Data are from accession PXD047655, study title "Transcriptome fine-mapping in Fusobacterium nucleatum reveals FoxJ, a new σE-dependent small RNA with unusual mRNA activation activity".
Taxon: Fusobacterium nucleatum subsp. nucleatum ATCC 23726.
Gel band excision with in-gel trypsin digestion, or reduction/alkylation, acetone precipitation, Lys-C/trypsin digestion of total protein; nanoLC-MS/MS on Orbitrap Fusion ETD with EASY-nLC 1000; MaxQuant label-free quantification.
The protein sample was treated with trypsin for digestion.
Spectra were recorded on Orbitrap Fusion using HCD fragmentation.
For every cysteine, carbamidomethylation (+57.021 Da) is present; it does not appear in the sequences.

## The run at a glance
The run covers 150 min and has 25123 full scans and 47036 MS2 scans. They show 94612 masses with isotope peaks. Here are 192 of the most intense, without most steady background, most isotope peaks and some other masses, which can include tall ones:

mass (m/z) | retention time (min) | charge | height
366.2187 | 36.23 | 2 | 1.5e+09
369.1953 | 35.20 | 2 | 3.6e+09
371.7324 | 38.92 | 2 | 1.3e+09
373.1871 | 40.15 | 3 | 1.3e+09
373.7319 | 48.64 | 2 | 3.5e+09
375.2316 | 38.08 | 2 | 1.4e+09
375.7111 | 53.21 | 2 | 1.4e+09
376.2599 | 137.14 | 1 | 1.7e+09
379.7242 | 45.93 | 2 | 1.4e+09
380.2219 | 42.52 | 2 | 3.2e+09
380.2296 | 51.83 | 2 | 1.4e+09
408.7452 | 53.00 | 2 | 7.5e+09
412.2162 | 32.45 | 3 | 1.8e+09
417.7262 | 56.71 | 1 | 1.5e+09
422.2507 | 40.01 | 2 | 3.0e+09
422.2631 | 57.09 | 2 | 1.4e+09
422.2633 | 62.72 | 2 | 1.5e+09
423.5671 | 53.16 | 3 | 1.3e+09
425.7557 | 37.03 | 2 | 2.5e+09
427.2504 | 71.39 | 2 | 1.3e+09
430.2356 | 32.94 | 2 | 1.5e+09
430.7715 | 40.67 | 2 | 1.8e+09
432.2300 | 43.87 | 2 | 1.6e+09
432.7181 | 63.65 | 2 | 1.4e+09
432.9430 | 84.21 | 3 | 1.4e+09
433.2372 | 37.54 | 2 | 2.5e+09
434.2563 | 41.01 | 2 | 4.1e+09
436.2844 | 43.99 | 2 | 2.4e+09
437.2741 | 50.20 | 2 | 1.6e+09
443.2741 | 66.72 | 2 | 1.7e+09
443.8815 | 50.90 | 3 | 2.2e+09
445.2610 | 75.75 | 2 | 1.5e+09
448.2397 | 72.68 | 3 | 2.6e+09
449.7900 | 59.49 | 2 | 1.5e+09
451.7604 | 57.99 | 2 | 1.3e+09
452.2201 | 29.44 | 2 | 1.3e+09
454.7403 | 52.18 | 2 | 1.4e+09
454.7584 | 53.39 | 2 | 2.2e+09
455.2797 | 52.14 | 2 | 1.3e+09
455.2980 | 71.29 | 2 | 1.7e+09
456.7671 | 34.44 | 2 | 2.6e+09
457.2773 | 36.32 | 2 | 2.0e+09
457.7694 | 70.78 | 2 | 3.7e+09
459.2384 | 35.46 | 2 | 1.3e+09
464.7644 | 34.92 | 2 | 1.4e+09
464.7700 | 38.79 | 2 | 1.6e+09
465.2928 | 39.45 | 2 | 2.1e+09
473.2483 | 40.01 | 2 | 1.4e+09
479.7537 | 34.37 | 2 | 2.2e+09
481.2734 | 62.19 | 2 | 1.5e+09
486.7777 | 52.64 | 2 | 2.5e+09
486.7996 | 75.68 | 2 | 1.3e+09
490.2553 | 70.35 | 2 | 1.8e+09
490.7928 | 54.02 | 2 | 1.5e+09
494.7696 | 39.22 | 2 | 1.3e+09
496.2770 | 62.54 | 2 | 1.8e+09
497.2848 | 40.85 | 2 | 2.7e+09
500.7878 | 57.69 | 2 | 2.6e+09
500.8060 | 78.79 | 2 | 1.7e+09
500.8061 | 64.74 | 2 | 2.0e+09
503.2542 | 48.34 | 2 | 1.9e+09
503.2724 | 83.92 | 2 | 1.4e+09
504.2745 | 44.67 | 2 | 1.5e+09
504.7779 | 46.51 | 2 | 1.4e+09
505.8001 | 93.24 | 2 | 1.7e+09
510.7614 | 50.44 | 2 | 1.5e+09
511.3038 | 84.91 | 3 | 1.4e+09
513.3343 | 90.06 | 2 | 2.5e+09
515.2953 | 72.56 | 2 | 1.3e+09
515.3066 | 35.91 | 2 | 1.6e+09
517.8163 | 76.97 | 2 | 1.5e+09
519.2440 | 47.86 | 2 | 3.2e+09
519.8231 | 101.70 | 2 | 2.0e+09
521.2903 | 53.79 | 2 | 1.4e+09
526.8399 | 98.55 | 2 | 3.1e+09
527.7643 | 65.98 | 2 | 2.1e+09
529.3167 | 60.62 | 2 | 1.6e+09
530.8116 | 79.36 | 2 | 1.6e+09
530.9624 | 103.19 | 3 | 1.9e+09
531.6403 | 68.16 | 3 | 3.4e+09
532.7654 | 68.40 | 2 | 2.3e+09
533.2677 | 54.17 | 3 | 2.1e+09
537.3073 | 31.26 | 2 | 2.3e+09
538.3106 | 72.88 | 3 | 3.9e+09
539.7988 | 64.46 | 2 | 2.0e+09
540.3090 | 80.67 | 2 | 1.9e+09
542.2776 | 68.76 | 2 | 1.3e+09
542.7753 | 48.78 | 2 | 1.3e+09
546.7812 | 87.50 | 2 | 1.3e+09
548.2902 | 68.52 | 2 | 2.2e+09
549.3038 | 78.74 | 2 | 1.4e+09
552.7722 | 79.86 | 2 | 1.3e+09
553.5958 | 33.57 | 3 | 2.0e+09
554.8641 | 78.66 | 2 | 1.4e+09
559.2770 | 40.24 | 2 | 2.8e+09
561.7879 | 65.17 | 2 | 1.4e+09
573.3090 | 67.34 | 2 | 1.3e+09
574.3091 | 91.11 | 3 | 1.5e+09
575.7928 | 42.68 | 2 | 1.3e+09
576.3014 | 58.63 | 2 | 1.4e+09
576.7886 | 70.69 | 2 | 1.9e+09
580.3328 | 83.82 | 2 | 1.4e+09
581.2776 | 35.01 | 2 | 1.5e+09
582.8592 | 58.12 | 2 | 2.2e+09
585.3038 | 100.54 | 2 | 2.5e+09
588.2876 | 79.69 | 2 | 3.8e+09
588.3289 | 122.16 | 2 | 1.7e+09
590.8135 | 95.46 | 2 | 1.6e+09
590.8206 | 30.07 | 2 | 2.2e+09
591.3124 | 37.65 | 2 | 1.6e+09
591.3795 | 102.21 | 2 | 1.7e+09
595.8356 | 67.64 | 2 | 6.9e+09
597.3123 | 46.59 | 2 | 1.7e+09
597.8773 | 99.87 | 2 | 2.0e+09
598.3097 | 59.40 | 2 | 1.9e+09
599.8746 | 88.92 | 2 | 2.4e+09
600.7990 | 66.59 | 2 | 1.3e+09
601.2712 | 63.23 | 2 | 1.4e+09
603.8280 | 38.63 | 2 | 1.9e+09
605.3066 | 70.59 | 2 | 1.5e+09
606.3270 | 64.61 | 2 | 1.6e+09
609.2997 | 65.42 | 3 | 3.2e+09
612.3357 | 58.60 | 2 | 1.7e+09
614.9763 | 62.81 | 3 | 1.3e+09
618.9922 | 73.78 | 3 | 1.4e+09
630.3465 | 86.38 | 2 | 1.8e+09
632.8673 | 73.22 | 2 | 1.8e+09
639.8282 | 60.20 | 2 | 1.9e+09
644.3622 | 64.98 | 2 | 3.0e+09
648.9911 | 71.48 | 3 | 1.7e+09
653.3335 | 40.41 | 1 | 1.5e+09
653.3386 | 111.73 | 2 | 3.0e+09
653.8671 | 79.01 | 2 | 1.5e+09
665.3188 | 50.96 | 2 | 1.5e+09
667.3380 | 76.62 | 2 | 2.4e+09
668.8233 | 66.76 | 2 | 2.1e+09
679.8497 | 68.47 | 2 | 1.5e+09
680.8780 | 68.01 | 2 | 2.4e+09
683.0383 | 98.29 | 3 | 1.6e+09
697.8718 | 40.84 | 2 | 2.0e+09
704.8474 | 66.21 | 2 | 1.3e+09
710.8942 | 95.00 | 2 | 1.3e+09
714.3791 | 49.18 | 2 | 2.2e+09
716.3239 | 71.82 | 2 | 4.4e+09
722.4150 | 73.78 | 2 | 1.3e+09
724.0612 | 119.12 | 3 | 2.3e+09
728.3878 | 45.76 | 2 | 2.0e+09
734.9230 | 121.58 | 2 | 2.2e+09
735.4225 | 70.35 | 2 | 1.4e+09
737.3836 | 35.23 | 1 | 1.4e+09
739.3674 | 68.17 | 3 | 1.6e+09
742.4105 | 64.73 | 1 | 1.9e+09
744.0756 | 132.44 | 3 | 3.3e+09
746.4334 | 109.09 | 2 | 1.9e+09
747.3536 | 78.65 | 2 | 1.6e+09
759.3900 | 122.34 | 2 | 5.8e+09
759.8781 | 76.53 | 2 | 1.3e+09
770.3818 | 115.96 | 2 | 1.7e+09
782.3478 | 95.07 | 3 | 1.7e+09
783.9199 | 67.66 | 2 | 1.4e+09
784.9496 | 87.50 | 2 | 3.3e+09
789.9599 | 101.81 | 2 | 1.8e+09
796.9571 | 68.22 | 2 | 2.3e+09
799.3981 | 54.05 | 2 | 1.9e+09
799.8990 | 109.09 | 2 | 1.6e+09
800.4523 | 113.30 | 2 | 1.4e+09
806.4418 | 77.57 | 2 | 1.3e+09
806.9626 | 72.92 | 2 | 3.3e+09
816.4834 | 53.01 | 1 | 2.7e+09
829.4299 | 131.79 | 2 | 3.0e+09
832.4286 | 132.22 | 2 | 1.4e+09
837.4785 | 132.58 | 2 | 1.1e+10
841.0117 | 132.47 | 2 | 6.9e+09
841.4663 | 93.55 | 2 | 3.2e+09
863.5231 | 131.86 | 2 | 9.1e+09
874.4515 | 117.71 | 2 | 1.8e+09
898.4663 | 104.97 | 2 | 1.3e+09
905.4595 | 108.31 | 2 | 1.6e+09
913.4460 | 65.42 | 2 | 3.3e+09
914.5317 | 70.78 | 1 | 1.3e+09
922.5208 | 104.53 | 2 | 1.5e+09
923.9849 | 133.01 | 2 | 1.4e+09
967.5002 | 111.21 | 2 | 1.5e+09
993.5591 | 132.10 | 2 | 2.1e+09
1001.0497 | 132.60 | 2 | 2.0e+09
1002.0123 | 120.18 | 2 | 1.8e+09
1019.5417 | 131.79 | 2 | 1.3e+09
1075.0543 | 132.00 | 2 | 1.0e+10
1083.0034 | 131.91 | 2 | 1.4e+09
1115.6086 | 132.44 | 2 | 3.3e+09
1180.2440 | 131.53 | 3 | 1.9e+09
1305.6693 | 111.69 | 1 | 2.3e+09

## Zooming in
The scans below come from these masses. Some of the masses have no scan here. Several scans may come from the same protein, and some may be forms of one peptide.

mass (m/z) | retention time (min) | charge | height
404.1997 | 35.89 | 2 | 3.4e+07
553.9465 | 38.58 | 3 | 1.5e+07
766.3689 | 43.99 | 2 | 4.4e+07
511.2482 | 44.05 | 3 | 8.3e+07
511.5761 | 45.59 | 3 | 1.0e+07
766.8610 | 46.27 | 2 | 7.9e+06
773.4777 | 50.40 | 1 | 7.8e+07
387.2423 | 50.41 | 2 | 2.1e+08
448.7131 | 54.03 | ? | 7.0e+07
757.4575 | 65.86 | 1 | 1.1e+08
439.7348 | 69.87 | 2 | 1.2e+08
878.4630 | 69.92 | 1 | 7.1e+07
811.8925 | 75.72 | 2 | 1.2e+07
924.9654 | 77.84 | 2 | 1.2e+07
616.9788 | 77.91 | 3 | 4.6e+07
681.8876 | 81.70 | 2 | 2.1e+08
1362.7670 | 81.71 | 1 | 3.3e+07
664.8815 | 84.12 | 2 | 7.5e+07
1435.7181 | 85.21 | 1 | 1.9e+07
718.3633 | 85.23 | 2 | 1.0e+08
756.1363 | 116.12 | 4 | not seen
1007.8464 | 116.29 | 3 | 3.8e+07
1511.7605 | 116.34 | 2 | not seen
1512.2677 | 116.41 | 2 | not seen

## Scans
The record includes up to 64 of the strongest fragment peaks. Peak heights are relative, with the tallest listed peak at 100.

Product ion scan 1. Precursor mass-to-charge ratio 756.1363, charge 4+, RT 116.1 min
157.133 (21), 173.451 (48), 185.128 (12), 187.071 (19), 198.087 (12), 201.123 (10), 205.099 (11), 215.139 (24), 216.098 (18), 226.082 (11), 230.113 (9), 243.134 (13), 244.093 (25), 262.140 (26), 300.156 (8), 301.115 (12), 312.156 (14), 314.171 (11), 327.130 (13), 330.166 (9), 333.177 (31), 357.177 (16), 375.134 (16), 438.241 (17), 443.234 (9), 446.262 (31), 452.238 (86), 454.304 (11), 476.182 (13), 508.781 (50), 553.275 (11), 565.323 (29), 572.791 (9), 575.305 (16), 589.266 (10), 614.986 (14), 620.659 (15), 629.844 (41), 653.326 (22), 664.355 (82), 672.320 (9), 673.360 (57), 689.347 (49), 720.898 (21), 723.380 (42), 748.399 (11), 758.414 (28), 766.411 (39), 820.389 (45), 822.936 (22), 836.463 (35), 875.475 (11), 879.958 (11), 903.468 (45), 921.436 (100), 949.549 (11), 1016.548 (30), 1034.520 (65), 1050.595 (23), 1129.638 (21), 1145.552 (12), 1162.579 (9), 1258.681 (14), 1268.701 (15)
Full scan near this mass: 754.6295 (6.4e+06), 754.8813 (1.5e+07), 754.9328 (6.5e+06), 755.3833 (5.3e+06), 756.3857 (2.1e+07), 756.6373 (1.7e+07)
Fragment assignments: [(157.133, "a2"), (185.128, "b2"), (187.071, "int(GE)"), (198.087, "int(NT-H2O)"), (201.123, "int(SI)"), (215.139, "int(LT)"), (216.098, "int(NT)"), (226.082, "int(EN-H2O)"), (230.113, "int(TQ)"), (243.134, "int(EL)"), (244.093, "int(EN)"), (262.140, "y2"), (300.156, "int(IGE)"), (301.115, "int(GEN)"), (312.156, "int(IES-H2O)"), (314.171, "int(ELA)"), (330.166, "int(IES)"), (333.177, "y3"), (357.177, "int(NEL)"), (375.134, "int(MNE)"), (443.234, "b8-H2O++"), (446.262, "y4"), (452.238, "b8++"), (476.182, "int(TMNE)"), (508.781, "b9++"), (565.323, "b10++"), (572.791, "y10-H2O++"), (575.305, "y5"), (620.659, "b17+++"), (629.844, "b11++"), (653.326, "b6"), (664.355, "b12-H2O++"), (672.320, "y6-NH3"), (673.360, "b12++"), (689.347, "y6"), (720.898, "b13-H2O++"), (748.399, "b7-H2O"), (758.414, "b14++"), (766.411, "b7"), (820.389, "y7"), (822.936, "b15++"), (875.475, "a8"), (879.958, "b16++"), (903.468, "b8"), (921.436, "y8"), (1016.548, "b9"), (1034.520, "y9"), (1129.638, "b10"), (1145.552, "y10-NH3"), (1162.579, "y10"), (1258.681, "b11")]
Proposed sequence: ALTHTELHIIESIGENTQLTMNELADK (confidence 99%)
From: Transcriptional regulator, MarR family (HMPREF0397_0330, D5RAU5)

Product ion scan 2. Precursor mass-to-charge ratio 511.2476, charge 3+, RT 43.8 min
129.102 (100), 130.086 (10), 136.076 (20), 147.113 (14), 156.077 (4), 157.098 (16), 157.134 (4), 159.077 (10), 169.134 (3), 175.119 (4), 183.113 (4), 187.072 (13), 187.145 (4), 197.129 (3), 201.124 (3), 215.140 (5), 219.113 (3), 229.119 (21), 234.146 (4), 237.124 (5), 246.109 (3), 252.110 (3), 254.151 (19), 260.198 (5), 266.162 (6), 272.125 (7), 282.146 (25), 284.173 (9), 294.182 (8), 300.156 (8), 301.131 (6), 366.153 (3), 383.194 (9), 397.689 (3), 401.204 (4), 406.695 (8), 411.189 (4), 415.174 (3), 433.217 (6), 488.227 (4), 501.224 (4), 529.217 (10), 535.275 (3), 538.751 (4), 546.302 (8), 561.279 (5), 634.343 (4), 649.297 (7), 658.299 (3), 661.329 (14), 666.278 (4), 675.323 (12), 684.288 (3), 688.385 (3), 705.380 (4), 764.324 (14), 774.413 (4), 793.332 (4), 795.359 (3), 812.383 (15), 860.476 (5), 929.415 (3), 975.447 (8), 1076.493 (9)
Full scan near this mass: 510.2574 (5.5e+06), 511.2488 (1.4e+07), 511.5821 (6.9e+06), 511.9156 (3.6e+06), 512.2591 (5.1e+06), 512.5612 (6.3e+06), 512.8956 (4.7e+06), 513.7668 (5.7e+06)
Fragment assignments: [(129.102, "a2"), (130.086, "y1-NH3"), (136.076, "Y immonium"), (147.113, "y1"), (157.098, "b2"), (159.077, "int(DA-CO)"), (187.072, "int(DA)"), (187.145, "int(LT-CO)"), (197.129, "int(LT-H2O)"), (215.140, "int(LT)"), (252.110, "int(HN)"), (266.162, "y2-H2O"), (272.125, "b3"), (284.173, "y2"), (300.156, "int(DAL)"), (301.131, "int(YH)"), (366.153, "int(HNN)"), (401.204, "int(DALT)"), (406.695, "y6++"), (415.174, "int(YHN)"), (488.227, "y7++"), (529.217, "int(YHNN)"), (538.751, "y8++"), (561.279, "y4"), (658.299, "y5-NH3"), (675.323, "y5"), (795.359, "y6-NH3"), (812.383, "y6"), (975.447, "y7"), (1076.493, "y8")]
Proposed sequence: GVDALTYHNNYHK (confidence 99%)
From: Transcriptional regulator, MarR family (HMPREF0397_0330, D5RAU5)

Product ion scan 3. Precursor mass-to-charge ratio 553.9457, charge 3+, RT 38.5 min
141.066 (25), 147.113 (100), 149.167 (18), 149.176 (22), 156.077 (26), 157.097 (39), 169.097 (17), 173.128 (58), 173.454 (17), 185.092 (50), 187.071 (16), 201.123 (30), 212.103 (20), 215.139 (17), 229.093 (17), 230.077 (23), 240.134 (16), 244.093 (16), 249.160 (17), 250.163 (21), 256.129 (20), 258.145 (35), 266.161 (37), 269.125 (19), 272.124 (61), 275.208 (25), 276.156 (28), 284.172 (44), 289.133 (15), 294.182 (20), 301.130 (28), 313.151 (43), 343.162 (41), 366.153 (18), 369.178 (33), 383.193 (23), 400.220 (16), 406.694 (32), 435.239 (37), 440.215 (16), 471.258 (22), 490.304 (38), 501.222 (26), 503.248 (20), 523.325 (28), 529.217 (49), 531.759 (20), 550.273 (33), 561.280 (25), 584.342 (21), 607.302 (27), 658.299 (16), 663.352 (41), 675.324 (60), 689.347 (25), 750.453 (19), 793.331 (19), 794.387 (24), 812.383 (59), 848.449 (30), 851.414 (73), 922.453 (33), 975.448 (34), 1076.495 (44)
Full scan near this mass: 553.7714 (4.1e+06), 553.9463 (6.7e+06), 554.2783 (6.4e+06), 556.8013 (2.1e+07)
Against scan 2, the neutral mass is about 128.09 Da heavier. Shared peaks include that scan's y1, y2, y4, y5, y6, y6++, y7 and y8. Shifted by that mass: scan 2's b3 to 400.220 (b4 here).
Fragment assignments: [(147.113, "y1"), (169.097, "b2-NH3"), (266.161, "y2-H2O"), (272.124, "int(GVD)"), (284.172, "y2"), (343.162, "int(GVDA)"), (366.153, "int(HNN)"), (383.193, "b4-NH3"), (400.220, "b4"), (406.694, "y6++"), (471.258, "b5"), (529.217, "int(YHNN)"), (561.280, "y4"), (584.342, "b6"), (607.302, "b11++"), (658.299, "y5-NH3"), (675.324, "y5"), (812.383, "y6"), (848.449, "b8"), (975.448, "y7"), (1076.495, "y8")]
Proposed sequence: KGVDALTYHNNYHK (confidence 99%)
From: Transcriptional regulator, MarR family (HMPREF0397_0330, D5RAU5)

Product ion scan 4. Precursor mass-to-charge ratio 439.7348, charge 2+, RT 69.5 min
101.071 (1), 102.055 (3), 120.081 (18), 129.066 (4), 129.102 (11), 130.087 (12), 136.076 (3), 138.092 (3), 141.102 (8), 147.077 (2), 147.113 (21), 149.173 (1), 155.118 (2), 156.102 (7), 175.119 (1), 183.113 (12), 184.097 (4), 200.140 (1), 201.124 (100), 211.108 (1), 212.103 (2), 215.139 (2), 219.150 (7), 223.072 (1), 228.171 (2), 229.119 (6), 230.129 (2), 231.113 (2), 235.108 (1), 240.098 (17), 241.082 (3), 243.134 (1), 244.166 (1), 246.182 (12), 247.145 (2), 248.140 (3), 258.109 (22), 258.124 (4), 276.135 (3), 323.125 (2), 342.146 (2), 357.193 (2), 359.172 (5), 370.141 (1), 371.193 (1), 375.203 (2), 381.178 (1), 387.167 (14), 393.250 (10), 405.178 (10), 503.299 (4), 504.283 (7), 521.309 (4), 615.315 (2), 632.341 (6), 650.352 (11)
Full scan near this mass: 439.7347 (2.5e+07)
Fragment assignments: [(101.071, "Q immonium"), (102.055, "E immonium"), (120.081, "F immonium"), (129.102, "y1-H2O"), (130.087, "y1-NH3"), (147.113, "y1"), (201.124, "a2"), (211.108, "b2-H2O"), (215.139, "int(LE-CO)"), (219.150, "int(FV-CO)"), (228.171, "y2-H2O"), (229.119, "b2"), (240.098, "int(EQ-H2O)"), (243.134, "int(LE)"), (246.182, "y2"), (247.145, "int(FV)"), (248.140, "int(QF-CO)"), (258.109, "int(EQ)"), (276.135, "int(QF)"), (371.193, "int(LEQ)"), (375.203, "int(QFV)"), (387.167, "int(EQF-H2O)"), (393.250, "y3"), (405.178, "int(EQF)"), (503.299, "y4-H2O"), (504.283, "y4-NH3"), (521.309, "y4"), (632.341, "y5-H2O"), (650.352, "y5")]
Proposed sequence: DLEQFVK (confidence 99%)
From: Transcriptional regulator, MarR family (HMPREF0397_0330, D5RAU5)

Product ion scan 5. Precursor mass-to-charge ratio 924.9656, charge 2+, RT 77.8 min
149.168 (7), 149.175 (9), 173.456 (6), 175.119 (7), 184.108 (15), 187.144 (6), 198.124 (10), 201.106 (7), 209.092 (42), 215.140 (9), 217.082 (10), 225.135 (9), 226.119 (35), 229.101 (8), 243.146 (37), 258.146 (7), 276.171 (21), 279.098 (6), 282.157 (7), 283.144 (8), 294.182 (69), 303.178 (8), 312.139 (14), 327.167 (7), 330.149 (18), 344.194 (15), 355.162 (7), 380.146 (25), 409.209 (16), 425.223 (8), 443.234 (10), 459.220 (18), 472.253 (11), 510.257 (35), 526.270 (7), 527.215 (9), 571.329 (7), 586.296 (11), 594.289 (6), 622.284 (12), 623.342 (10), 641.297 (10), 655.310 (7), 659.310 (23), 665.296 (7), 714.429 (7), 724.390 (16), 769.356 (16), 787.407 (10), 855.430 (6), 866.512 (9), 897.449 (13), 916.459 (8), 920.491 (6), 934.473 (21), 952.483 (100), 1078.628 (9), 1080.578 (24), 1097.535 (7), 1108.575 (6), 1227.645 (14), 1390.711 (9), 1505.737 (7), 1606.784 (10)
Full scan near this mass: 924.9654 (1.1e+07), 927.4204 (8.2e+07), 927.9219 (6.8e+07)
Fragment assignments: [(187.144, "int(TI-CO)"), (201.106, "int(PM-CO)"), (215.140, "int(TI)"), (217.082, "int(TD)"), (225.135, "b2-H2O"), (226.119, "b2-NH3"), (229.101, "int(PM)"), (243.146, "b2"), (276.171, "y2-H2O"), (279.098, "int(DY)"), (294.182, "y2"), (312.139, "int(PMT-H2O)"), (327.167, "b3-NH3"), (330.149, "int(PMT)"), (344.194, "b3"), (380.146, "int(TDY)"), (409.209, "y3"), (443.234, "int(PMTI)"), (459.220, "b4"), (510.257, "y4"), (527.215, "int(TDYF)"), (594.289, "a5"), (622.284, "b5"), (623.342, "y5"), (659.310, "int(PMTITD)"), (724.390, "y6"), (769.356, "b6"), (855.430, "y7"), (897.449, "b7"), (916.459, "precursor-NH3++"), (934.473, "y8-H2O"), (952.483, "y8"), (1080.578, "y9"), (1227.645, "y10"), (1390.711, "y11"), (1505.737, "y12"), (1606.784, "y13")]
Proposed sequence: NKTDYFKPMTITDFK (confidence 99%)
From: Transcriptional regulator, MarR family (HMPREF0397_0330, D5RAU5)

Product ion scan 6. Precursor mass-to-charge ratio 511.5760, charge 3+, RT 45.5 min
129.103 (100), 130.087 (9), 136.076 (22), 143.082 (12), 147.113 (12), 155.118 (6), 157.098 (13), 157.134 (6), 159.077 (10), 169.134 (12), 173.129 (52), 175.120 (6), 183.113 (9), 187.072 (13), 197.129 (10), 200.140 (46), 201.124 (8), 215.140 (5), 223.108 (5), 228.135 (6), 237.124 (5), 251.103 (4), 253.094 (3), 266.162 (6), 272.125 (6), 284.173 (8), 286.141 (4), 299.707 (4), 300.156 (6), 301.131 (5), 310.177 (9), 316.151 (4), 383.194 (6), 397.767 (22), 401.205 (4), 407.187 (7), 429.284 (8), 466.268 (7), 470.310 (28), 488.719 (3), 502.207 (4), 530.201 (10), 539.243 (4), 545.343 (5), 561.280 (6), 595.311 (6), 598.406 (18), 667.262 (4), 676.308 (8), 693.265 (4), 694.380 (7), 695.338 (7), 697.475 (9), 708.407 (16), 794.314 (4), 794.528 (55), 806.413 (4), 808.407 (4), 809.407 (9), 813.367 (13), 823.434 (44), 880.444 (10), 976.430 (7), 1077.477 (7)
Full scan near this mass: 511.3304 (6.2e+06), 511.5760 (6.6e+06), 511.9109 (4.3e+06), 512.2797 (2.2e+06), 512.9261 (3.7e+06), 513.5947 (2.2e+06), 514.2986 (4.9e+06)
Relative to scan 2, this peptide measures about 0.99 Da heavier. The peaks in common include that scan's b2, b3, y1, y2 and y4. Moved by the same mass, divided by the ion's charge: that scan's y5 to 676.308, y6 to 813.367, y6++ to 407.187, y7 to 976.430, y7++ to 488.719.
Fragment assignments: [(129.103, "a2"), (130.087, "y1-NH3"), (136.076, "Y immonium"), (147.113, "y1"), (157.098, "b2"), (266.162, "y2-H2O"), (272.125, "b3"), (284.173, "y2"), (286.141, "int(VDA)"), (300.156, "int(DAL)"), (401.205, "int(DALT)"), (407.187, "y6++"), (488.719, "y7++"), (530.201, "int(YHN[Deamidated]N)"), (539.243, "y8++"), (561.280, "y4"), (676.308, "y5"), (813.367, "y6"), (976.430, "y7"), (1077.477, "y8")]
Proposed sequence: GVDALTYHN[Deamidated]NYHK (confidence 95%)
From: Transcriptional regulator, MarR family (HMPREF0397_0330, D5RAU5)

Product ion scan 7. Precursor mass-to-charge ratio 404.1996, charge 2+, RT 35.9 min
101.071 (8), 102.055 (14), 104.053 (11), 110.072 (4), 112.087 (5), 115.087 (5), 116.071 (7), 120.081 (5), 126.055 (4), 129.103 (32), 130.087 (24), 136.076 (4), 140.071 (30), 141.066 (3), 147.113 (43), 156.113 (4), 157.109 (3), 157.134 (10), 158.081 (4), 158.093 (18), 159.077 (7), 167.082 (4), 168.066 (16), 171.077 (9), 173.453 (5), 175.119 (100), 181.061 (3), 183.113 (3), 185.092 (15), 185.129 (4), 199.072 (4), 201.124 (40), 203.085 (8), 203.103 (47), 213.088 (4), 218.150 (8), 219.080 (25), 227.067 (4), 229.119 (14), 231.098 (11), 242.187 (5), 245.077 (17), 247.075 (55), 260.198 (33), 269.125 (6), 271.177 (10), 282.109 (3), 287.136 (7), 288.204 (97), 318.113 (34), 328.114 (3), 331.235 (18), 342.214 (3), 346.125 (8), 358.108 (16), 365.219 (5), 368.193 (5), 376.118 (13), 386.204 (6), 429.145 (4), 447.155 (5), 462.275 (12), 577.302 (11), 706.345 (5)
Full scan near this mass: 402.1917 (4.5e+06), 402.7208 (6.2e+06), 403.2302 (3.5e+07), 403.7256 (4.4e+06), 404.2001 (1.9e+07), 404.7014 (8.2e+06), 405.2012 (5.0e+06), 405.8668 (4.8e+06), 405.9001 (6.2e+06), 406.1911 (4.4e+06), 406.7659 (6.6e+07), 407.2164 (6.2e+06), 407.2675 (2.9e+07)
Fragment assignments: [(102.055, "E immonium"), (104.053, "M immonium"), (129.103, "y1-H2O"), (130.087, "y1-NH3"), (147.113, "y1"), (203.103, "a2"), (213.088, "b2-H2O"), (231.098, "b2"), (242.187, "y2-H2O"), (260.198, "y2"), (318.113, "int(DMA)"), (328.114, "b3-H2O"), (331.235, "y3"), (346.125, "b3"), (358.108, "int(EDM-H2O)"), (376.118, "int(EDM)"), (447.155, "int(EDMA)"), (462.275, "y4"), (577.302, "y5"), (706.345, "y6")]
Proposed sequence: TEDMALK (confidence 99%)
From: Transcriptional regulator, MarR family (HMPREF0397_0330, D5RAU5)

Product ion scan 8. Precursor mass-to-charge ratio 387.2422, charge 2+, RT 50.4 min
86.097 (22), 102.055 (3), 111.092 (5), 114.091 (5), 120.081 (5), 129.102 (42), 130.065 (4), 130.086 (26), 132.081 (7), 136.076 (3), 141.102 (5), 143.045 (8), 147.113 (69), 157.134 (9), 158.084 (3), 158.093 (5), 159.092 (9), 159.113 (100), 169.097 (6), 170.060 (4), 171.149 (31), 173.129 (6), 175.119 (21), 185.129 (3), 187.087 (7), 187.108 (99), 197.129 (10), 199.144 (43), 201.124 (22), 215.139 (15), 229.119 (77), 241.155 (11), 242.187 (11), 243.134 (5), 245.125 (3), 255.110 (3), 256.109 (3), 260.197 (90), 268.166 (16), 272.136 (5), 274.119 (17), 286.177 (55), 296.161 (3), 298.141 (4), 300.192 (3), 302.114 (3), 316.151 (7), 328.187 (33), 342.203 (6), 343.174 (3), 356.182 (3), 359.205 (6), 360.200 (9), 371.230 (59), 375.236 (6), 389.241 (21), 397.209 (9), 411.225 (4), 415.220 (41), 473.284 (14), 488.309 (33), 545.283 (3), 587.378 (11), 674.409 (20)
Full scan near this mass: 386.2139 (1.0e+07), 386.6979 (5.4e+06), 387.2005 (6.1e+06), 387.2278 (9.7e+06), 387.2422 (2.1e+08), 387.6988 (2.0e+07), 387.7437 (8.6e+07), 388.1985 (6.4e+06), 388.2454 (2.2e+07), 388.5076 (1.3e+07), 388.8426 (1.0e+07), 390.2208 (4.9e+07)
Fragment assignments: [(86.097, "L/I immonium"), (102.055, "E immonium"), (129.102, "y1-H2O"), (130.086, "y1-NH3"), (147.113, "y1"), (159.113, "a2"), (169.097, "b2-H2O"), (171.149, "int(VV-CO)"), (187.108, "b2"), (199.144, "int(VV)"), (201.124, "int(VE-CO)"), (215.139, "int(EI-CO)"), (229.119, "int(VE)"), (242.187, "y2-H2O"), (243.134, "int(EI)"), (260.197, "y2"), (268.166, "b3-H2O"), (286.177, "b3"), (328.187, "int(VVE)"), (342.203, "int(VEI)"), (371.230, "y3-H2O"), (389.241, "y3"), (415.220, "int(SVVE)"), (488.309, "y4"), (587.378, "y5"), (674.409, "y6")]
Proposed sequence: VSVVEIK (confidence 99%)
From: Transcriptional regulator, MarR family (HMPREF0397_0330, D5RAU5)

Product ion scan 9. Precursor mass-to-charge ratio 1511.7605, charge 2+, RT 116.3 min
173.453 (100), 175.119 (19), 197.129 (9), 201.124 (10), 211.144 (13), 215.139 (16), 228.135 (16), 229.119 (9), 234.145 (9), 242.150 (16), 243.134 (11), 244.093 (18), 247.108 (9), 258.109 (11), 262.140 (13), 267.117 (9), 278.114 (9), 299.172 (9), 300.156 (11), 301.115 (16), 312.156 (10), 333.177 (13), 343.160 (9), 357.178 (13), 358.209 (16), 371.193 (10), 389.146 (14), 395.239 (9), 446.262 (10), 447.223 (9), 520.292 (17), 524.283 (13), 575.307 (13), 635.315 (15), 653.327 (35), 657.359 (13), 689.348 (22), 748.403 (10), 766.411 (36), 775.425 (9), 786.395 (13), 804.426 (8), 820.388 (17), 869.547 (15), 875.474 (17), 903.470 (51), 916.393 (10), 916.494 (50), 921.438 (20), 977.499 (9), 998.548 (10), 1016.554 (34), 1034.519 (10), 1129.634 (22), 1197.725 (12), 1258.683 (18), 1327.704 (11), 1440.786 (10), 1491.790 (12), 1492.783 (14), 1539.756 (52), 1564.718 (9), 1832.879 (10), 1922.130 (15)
Compared with scan 1, the neutral mass is about 0.99 Da heavier. Recurring here: that scan's y2, y3, y4, y5, y6, y7, y8 and y9.
Fragment assignments: [(262.140, "y2"), (300.156, "int(IGE)"), (333.177, "y3"), (357.178, "int(NEL)"), (446.262, "y4"), (524.283, "b5"), (575.307, "y5"), (635.315, "b6-H2O"), (653.327, "b6"), (689.348, "y6"), (748.403, "b7-H2O"), (766.411, "b7"), (820.388, "y7"), (875.474, "a8"), (903.470, "b8"), (921.438, "y8"), (998.548, "b9-H2O"), (1016.554, "b9"), (1034.519, "y9"), (1129.634, "b10"), (1258.683, "b11"), (1327.704, "b12-H2O"), (1440.786, "b13-H2O"), (1564.718, "y14")]
Proposed sequence: ALTHTELHIIESIGEN[Deamidated]TQLTMNELADK (confidence 65%) / ALTHTELHIIESIGENTQ[Deamidated]LTMNELADK (confidence 20%) / ALTHTELHIIESIGENTQLTMNELADK picked at isotope +1 (confidence 5%)
From: Transcriptional regulator, MarR family (HMPREF0397_0330, D5RAU5)

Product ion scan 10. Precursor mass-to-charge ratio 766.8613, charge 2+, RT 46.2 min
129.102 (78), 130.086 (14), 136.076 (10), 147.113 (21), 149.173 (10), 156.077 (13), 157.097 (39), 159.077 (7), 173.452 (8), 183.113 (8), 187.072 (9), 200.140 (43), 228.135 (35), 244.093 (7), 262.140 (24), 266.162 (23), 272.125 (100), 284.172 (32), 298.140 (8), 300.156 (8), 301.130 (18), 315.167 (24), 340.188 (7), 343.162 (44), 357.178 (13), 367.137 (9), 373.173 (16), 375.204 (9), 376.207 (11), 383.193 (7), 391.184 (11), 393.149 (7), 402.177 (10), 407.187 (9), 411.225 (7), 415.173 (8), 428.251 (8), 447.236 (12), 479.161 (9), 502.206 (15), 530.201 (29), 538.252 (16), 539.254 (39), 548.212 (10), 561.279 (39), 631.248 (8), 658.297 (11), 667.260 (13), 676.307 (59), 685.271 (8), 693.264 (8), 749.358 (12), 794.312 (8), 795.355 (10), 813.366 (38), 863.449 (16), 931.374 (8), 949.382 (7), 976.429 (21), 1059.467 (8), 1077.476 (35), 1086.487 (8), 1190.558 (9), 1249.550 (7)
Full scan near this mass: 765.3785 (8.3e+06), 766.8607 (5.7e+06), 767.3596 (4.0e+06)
Same neutral mass as scan 6, in a different charge state. Shared peaks include that scan's y1, y2, y4, y5, y6, y6++, y7 and y8.
Fragment assignments: [(129.102, "a2"), (130.086, "y1-NH3"), (136.076, "Y immonium"), (147.113, "y1"), (157.097, "b2"), (159.077, "int(DA-CO)"), (187.072, "int(DA)"), (266.162, "y2-H2O"), (272.125, "b3"), (284.172, "y2"), (300.156, "int(DAL)"), (301.130, "int(YH)"), (315.167, "a4"), (343.162, "b4"), (367.137, "int(HN[Deamidated]N)"), (402.177, "int(TYH)"), (407.187, "y6++"), (415.173, "int(NYH)"), (447.236, "y3"), (530.201, "int(YHN[Deamidated]N)"), (561.279, "y4"), (676.307, "y5"), (813.366, "y6"), (976.429, "y7"), (1059.467, "y8-H2O"), (1077.476, "y8"), (1086.487, "b10"), (1190.558, "y9"), (1249.550, "b11")]
Proposed sequence: GVDALTYHN[Deamidated]NYHK (confidence 95%)
From: Transcriptional regulator, MarR family (HMPREF0397_0330, D5RAU5)

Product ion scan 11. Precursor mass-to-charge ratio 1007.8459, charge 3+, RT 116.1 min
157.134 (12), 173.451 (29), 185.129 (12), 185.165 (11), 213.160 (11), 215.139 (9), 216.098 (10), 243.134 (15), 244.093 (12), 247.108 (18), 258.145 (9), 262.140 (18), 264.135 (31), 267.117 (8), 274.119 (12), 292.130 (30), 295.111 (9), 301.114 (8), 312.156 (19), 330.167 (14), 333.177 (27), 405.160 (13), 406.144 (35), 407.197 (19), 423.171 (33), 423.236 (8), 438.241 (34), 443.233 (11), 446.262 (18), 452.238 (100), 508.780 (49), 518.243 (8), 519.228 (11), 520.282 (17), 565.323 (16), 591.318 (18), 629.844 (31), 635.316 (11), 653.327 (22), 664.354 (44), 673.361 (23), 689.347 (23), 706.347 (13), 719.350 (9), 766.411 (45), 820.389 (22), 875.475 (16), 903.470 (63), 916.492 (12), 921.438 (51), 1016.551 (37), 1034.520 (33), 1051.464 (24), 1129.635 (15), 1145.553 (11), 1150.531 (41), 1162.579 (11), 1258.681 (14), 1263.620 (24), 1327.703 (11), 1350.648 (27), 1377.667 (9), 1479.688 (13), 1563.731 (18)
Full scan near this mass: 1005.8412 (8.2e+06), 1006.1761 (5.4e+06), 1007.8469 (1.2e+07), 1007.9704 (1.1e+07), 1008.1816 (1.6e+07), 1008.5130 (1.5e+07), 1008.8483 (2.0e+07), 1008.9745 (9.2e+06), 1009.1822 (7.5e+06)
The same neutral mass as scan 1, at another charge and at about the same time. Shared peaks include scan 1's y2, y3, y4, y6, y7, y8, y9 and y10.
Fragment assignments: [(157.134, "a2"), (185.129, "b2"), (215.139, "int(LT)"), (216.098, "int(NT)"), (243.134, "int(EL)"), (244.093, "int(EN)"), (258.145, "int(SIG)"), (262.140, "y2"), (301.114, "int(GEN)"), (312.156, "int(IES-H2O)"), (330.167, "int(IES)"), (333.177, "y3"), (423.236, "b4"), (443.233, "b8-H2O++"), (446.262, "y4"), (452.238, "b8++"), (508.780, "b9++"), (565.323, "b10++"), (629.844, "b11++"), (635.316, "b6-H2O"), (653.327, "b6"), (664.354, "b12-H2O++"), (673.361, "b12++"), (689.347, "y6"), (766.411, "b7"), (820.389, "y7"), (875.475, "a8"), (903.470, "b8"), (921.438, "y8"), (1016.551, "b9"), (1034.520, "y9"), (1129.635, "b10"), (1145.553, "y10-NH3"), (1162.579, "y10"), (1258.681, "b11"), (1263.620, "y11"), (1327.703, "b12-H2O"), (1377.667, "y12"), (1563.731, "y14")]
Proposed sequence: ALTHTELHIIESIGENTQLTMNELADK (confidence 99%)
From: Transcriptional regulator, MarR family (HMPREF0397_0330, D5RAU5)

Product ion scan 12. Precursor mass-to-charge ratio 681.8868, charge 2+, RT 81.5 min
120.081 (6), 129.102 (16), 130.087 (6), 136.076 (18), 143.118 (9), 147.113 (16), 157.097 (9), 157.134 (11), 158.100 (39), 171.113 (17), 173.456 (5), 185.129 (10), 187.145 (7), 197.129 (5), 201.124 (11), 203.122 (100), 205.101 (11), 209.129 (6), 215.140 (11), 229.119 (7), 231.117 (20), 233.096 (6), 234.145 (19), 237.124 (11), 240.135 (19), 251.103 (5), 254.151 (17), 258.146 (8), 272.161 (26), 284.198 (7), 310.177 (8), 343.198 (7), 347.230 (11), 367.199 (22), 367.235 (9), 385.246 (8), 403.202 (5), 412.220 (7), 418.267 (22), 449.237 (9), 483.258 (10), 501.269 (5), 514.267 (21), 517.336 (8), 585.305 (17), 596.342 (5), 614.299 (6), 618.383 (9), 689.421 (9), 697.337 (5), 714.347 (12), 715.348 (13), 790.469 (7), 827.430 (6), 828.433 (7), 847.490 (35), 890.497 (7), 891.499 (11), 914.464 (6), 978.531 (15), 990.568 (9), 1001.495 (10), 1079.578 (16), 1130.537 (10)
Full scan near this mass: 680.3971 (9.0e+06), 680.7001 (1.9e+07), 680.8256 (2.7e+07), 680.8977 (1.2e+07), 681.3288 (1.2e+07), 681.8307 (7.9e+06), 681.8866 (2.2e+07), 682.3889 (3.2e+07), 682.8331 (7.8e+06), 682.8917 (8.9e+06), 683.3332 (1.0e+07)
Fragment assignments: [(129.102, "y1-H2O"), (130.087, "y1-NH3"), (143.118, "a2"), (147.113, "y1"), (171.113, "b2"), (234.145, "y2"), (254.151, "int(GIT-H2O)"), (272.161, "int(GIT)"), (284.198, "b3"), (343.198, "int(ATVA)"), (347.230, "y3"), (367.235, "b4-H2O"), (385.246, "b4"), (403.202, "int(GITM)"), (418.267, "y4"), (517.336, "y5"), (618.383, "y6"), (689.421, "y7"), (790.469, "y8"), (828.433, "b9-H2O"), (847.490, "y9"), (978.531, "y10"), (1079.578, "y11")]
Proposed sequence: IGITMGTATVAISK (confidence 99%)
From: Transcriptional regulator, MarR family (HMPREF0397_0330, D5RAU5)
Further peaks fit a co-eluting peptide: MVESSLEAFGYK, charge 2, m/z 680.83; its peaks: b2 231.117, y2 310.177, y3 367.199, y4 514.267, y5 585.305, y6 714.347, y7 827.430, y8 914.464, y9 1001.495, y10 1130.537

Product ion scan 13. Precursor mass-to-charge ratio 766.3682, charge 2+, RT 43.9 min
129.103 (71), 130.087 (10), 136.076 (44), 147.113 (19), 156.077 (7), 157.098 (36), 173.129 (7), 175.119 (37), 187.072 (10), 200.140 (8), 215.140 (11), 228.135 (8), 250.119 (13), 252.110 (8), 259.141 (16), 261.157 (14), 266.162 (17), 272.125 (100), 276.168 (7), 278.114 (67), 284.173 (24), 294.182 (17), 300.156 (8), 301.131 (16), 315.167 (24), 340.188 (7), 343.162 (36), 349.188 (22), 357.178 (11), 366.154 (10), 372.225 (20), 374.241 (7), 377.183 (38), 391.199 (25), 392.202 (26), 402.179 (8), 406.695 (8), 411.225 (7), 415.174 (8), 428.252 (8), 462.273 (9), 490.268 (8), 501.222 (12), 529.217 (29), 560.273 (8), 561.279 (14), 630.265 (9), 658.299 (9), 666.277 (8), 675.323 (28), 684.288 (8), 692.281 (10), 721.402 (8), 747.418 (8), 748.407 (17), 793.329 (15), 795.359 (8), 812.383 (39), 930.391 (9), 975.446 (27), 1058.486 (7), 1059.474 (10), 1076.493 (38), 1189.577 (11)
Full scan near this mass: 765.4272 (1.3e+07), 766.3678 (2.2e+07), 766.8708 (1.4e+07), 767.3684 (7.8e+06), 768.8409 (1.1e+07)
Same neutral mass as scan 2, in a different charge state and at about the same time. The peaks in common include that scan's y1, y2, y4, y5, y6, y6++, y7 and y8.
Fragment assignments: [(129.103, "a2"), (130.087, "y1-NH3"), (136.076, "Y immonium"), (147.113, "y1"), (157.098, "b2"), (187.072, "int(DA)"), (215.140, "int(LT)"), (250.119, "int(NY-CO)"), (252.110, "int(HN)"), (266.162, "y2-H2O"), (272.125, "b3"), (278.114, "int(NY)"), (284.173, "y2"), (300.156, "int(DAL)"), (301.131, "int(YH)"), (315.167, "a4"), (343.162, "b4"), (366.154, "int(HNN)"), (402.179, "int(TYH)"), (406.695, "y6++"), (415.174, "int(YHN)"), (529.217, "int(YHNN)"), (561.279, "y4"), (658.299, "y5-NH3"), (675.323, "y5"), (795.359, "y6-NH3"), (812.383, "y6"), (975.446, "y7"), (1058.486, "y8-H2O"), (1059.474, "y8-NH3"), (1076.493, "y8"), (1189.577, "y9")]
Proposed sequence: GVDALTYHNNYHK (confidence 99%)
From: Transcriptional regulator, MarR family (HMPREF0397_0330, D5RAU5)

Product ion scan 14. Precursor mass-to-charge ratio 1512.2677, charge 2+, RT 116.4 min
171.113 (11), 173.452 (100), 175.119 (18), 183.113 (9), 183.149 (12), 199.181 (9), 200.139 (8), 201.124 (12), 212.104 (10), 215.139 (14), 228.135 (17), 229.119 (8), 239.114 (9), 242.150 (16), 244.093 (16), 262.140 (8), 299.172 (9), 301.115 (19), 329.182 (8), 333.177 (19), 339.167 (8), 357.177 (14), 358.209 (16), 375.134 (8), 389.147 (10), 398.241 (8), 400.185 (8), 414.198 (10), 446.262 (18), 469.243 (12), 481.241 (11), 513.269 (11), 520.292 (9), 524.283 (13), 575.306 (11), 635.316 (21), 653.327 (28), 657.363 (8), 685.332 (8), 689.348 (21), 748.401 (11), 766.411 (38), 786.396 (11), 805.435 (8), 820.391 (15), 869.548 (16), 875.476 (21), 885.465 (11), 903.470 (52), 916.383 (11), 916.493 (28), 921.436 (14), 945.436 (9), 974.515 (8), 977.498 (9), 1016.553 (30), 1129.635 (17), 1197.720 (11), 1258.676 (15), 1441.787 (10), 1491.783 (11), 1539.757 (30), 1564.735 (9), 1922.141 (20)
Fragment assignments: [(262.140, "y2"), (301.115, "int(GEN)"), (333.177, "y3"), (339.167, "int(NEL-H2O)"), (357.177, "int(NEL)"), (375.134, "int(MNE)"), (414.198, "int(IGEN)"), (446.262, "y4"), (481.241, "int(HTEL)"), (524.283, "b5"), (575.306, "y5"), (635.316, "b6-H2O"), (653.327, "b6"), (689.348, "y6"), (748.401, "b7-H2O"), (766.411, "b7"), (820.391, "y7"), (875.476, "a8"), (885.465, "b8-H2O"), (903.470, "b8"), (921.436, "y8"), (1016.553, "b9"), (1129.635, "b10"), (1258.676, "b11")]
Proposed sequence: ALTHTELHIIESIGENTQLTMNELADK picked at isotope +2 (confidence 85%) / ALTHTELHIIESIGEN[Deamidated]TQLTMNELADK picked at isotope +1 (confidence 10%) / ALTHTELHIIESIGENTQ[Deamidated]LTMNELADK picked at isotope +1 (confidence 5%)
Either deamidation, or the instrument picked a heavier isotope.
From: Transcriptional regulator, MarR family (HMPREF0397_0330, D5RAU5)

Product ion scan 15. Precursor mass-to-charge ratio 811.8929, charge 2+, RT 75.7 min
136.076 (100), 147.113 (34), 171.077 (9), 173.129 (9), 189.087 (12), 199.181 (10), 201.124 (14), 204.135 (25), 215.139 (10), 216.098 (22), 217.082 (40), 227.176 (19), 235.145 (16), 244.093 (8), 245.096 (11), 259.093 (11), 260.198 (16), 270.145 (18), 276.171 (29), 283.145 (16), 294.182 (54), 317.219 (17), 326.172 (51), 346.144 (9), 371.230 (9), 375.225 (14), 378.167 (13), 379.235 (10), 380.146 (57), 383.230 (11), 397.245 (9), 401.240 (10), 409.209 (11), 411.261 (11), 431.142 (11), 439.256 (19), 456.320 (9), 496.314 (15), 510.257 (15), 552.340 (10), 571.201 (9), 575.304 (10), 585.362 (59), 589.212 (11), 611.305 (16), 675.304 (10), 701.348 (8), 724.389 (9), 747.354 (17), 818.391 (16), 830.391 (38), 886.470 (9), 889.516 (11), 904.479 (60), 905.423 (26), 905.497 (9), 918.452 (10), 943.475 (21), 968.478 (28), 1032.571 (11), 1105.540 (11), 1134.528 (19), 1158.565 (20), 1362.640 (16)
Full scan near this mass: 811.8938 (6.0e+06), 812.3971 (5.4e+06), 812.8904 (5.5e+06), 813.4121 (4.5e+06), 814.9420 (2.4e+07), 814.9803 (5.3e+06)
Against scan 5, this peptide measures about 226.15 Da lighter. The peaks in common include scan 5's y2, y3, y4 and y6.
Fragment assignments: [(136.076, "Y immonium"), (147.113, "y1"), (189.087, "a2"), (217.082, "b2"), (276.171, "y2-H2O"), (294.182, "y2"), (346.144, "int(PM[Oxidation]T)"), (380.146, "b3"), (409.209, "y3"), (510.257, "y4"), (675.304, "int(PM[Oxidation]TITD)"), (724.389, "y6"), (904.479, "y8-CH4SO"), (968.478, "y8"), (1032.571, "y9-CH4SO")]
Proposed sequence: TDYFKPM[Oxidation]TITDFK (confidence 98%)
From: Transcriptional regulator, MarR family (HMPREF0397_0330, D5RAU5)

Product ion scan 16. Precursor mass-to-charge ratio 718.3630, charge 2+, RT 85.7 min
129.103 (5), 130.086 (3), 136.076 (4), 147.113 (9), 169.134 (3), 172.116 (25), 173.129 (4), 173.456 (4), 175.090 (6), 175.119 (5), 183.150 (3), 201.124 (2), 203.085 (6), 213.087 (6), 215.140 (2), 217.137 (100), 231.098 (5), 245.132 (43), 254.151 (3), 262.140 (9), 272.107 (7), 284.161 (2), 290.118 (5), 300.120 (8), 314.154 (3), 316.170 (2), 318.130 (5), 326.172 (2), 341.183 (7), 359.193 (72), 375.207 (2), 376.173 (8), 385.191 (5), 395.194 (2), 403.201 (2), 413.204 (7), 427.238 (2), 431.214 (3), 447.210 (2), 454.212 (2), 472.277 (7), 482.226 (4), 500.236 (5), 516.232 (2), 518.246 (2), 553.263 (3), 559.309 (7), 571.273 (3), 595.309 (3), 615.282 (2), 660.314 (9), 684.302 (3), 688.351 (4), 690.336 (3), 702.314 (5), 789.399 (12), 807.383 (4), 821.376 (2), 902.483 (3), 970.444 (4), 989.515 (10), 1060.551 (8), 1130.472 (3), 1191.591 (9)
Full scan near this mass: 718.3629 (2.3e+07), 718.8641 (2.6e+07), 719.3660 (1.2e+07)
Fragment assignments: [(129.103, "y1-H2O"), (130.086, "y1-NH3"), (147.113, "y1"), (173.129, "int(SI-CO)"), (175.090, "int(MA-CO)"), (201.124, "int(SI)"), (203.085, "int(MA)"), (213.087, "int(PD)"), (215.140, "int(IT)"), (217.137, "a2"), (231.098, "int(TE)"), (245.132, "b2"), (262.140, "y2"), (272.107, "int(MAS-H2O)"), (290.118, "int(MAS)"), (300.120, "int(TES-H2O)"), (316.170, "int(IMA)"), (318.130, "int(TES)"), (326.172, "int(IPD)"), (341.183, "y3-H2O"), (359.193, "y3"), (376.173, "b3"), (403.201, "int(IMAS)"), (413.204, "int(SIPD)"), (431.214, "int(SITE)"), (447.210, "b4"), (472.277, "y4"), (516.232, "b5-H2O"), (559.309, "y5"), (688.351, "y6"), (789.399, "y7"), (902.483, "y8"), (989.515, "y9"), (1060.551, "y10"), (1191.591, "y11")]
Proposed sequence: MIMASITESIPDK (confidence 99%)
From: Transcriptional regulator, MarR family (HMPREF0397_0330, D5RAU5)

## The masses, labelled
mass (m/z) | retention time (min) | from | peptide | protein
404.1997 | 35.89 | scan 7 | TEDMALK | Transcriptional regulator, MarR family (D5RAU5)
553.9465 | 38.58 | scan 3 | KGVDALTYHNNYHK | Transcriptional regulator, MarR family (D5RAU5)
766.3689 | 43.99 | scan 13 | GVDALTYHNNYHK | Transcriptional regulator, MarR family (D5RAU5)
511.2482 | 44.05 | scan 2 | GVDALTYHNNYHK | Transcriptional regulator, MarR family (D5RAU5)
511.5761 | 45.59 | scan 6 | GVDALTYHN[Deamidated]NYHK | Transcriptional regulator, MarR family (D5RAU5)
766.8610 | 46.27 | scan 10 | GVDALTYHN[Deamidated]NYHK | Transcriptional regulator, MarR family (D5RAU5)
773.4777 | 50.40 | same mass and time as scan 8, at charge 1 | VSVVEIK | Transcriptional regulator, MarR family (D5RAU5)
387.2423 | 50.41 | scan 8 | VSVVEIK | Transcriptional regulator, MarR family (D5RAU5)
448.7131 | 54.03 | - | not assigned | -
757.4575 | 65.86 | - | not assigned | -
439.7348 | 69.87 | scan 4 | DLEQFVK | Transcriptional regulator, MarR family (D5RAU5)
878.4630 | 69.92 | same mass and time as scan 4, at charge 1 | DLEQFVK | Transcriptional regulator, MarR family (D5RAU5)
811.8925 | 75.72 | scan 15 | TDYFKPM[Oxidation]TITDFK | Transcriptional regulator, MarR family (D5RAU5)
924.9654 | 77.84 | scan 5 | NKTDYFKPMTITDFK | Transcriptional regulator, MarR family (D5RAU5)
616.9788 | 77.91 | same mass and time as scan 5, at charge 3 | NKTDYFKPMTITDFK | Transcriptional regulator, MarR family (D5RAU5)
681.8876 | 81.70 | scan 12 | IGITMGTATVAISK | Transcriptional regulator, MarR family (D5RAU5)
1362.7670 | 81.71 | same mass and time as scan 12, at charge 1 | IGITMGTATVAISK | Transcriptional regulator, MarR family (D5RAU5)
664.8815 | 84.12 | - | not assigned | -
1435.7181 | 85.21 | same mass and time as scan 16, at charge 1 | MIMASITESIPDK | Transcriptional regulator, MarR family (D5RAU5)
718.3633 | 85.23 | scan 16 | MIMASITESIPDK | Transcriptional regulator, MarR family (D5RAU5)
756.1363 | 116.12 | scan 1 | ALTHTELHIIESIGENTQLTMNELADK | Transcriptional regulator, MarR family (D5RAU5)
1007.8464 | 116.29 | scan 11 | ALTHTELHIIESIGENTQLTMNELADK | Transcriptional regulator, MarR family (D5RAU5)
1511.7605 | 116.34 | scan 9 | ALTHTELHIIESIGEN[Deamidated]TQLTMNELADK (modification uncertain) | Transcriptional regulator, MarR family (D5RAU5)
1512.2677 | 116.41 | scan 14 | ALTHTELHIIESIGENTQLTMNELADK picked at isotope +2 | Transcriptional regulator, MarR family (D5RAU5)

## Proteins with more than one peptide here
- Scans 1, 2, 3, 4, 5, 6, 7, 8, 9, 10, 11, 12, 13, 14, 15 and 16: 10 peptides of Transcriptional regulator, MarR family (HMPREF0397_0330, D5RAU5). These scans cover residues 22-28, 33-73, 99-132, 143-157 and 162-168 of its 225 residues.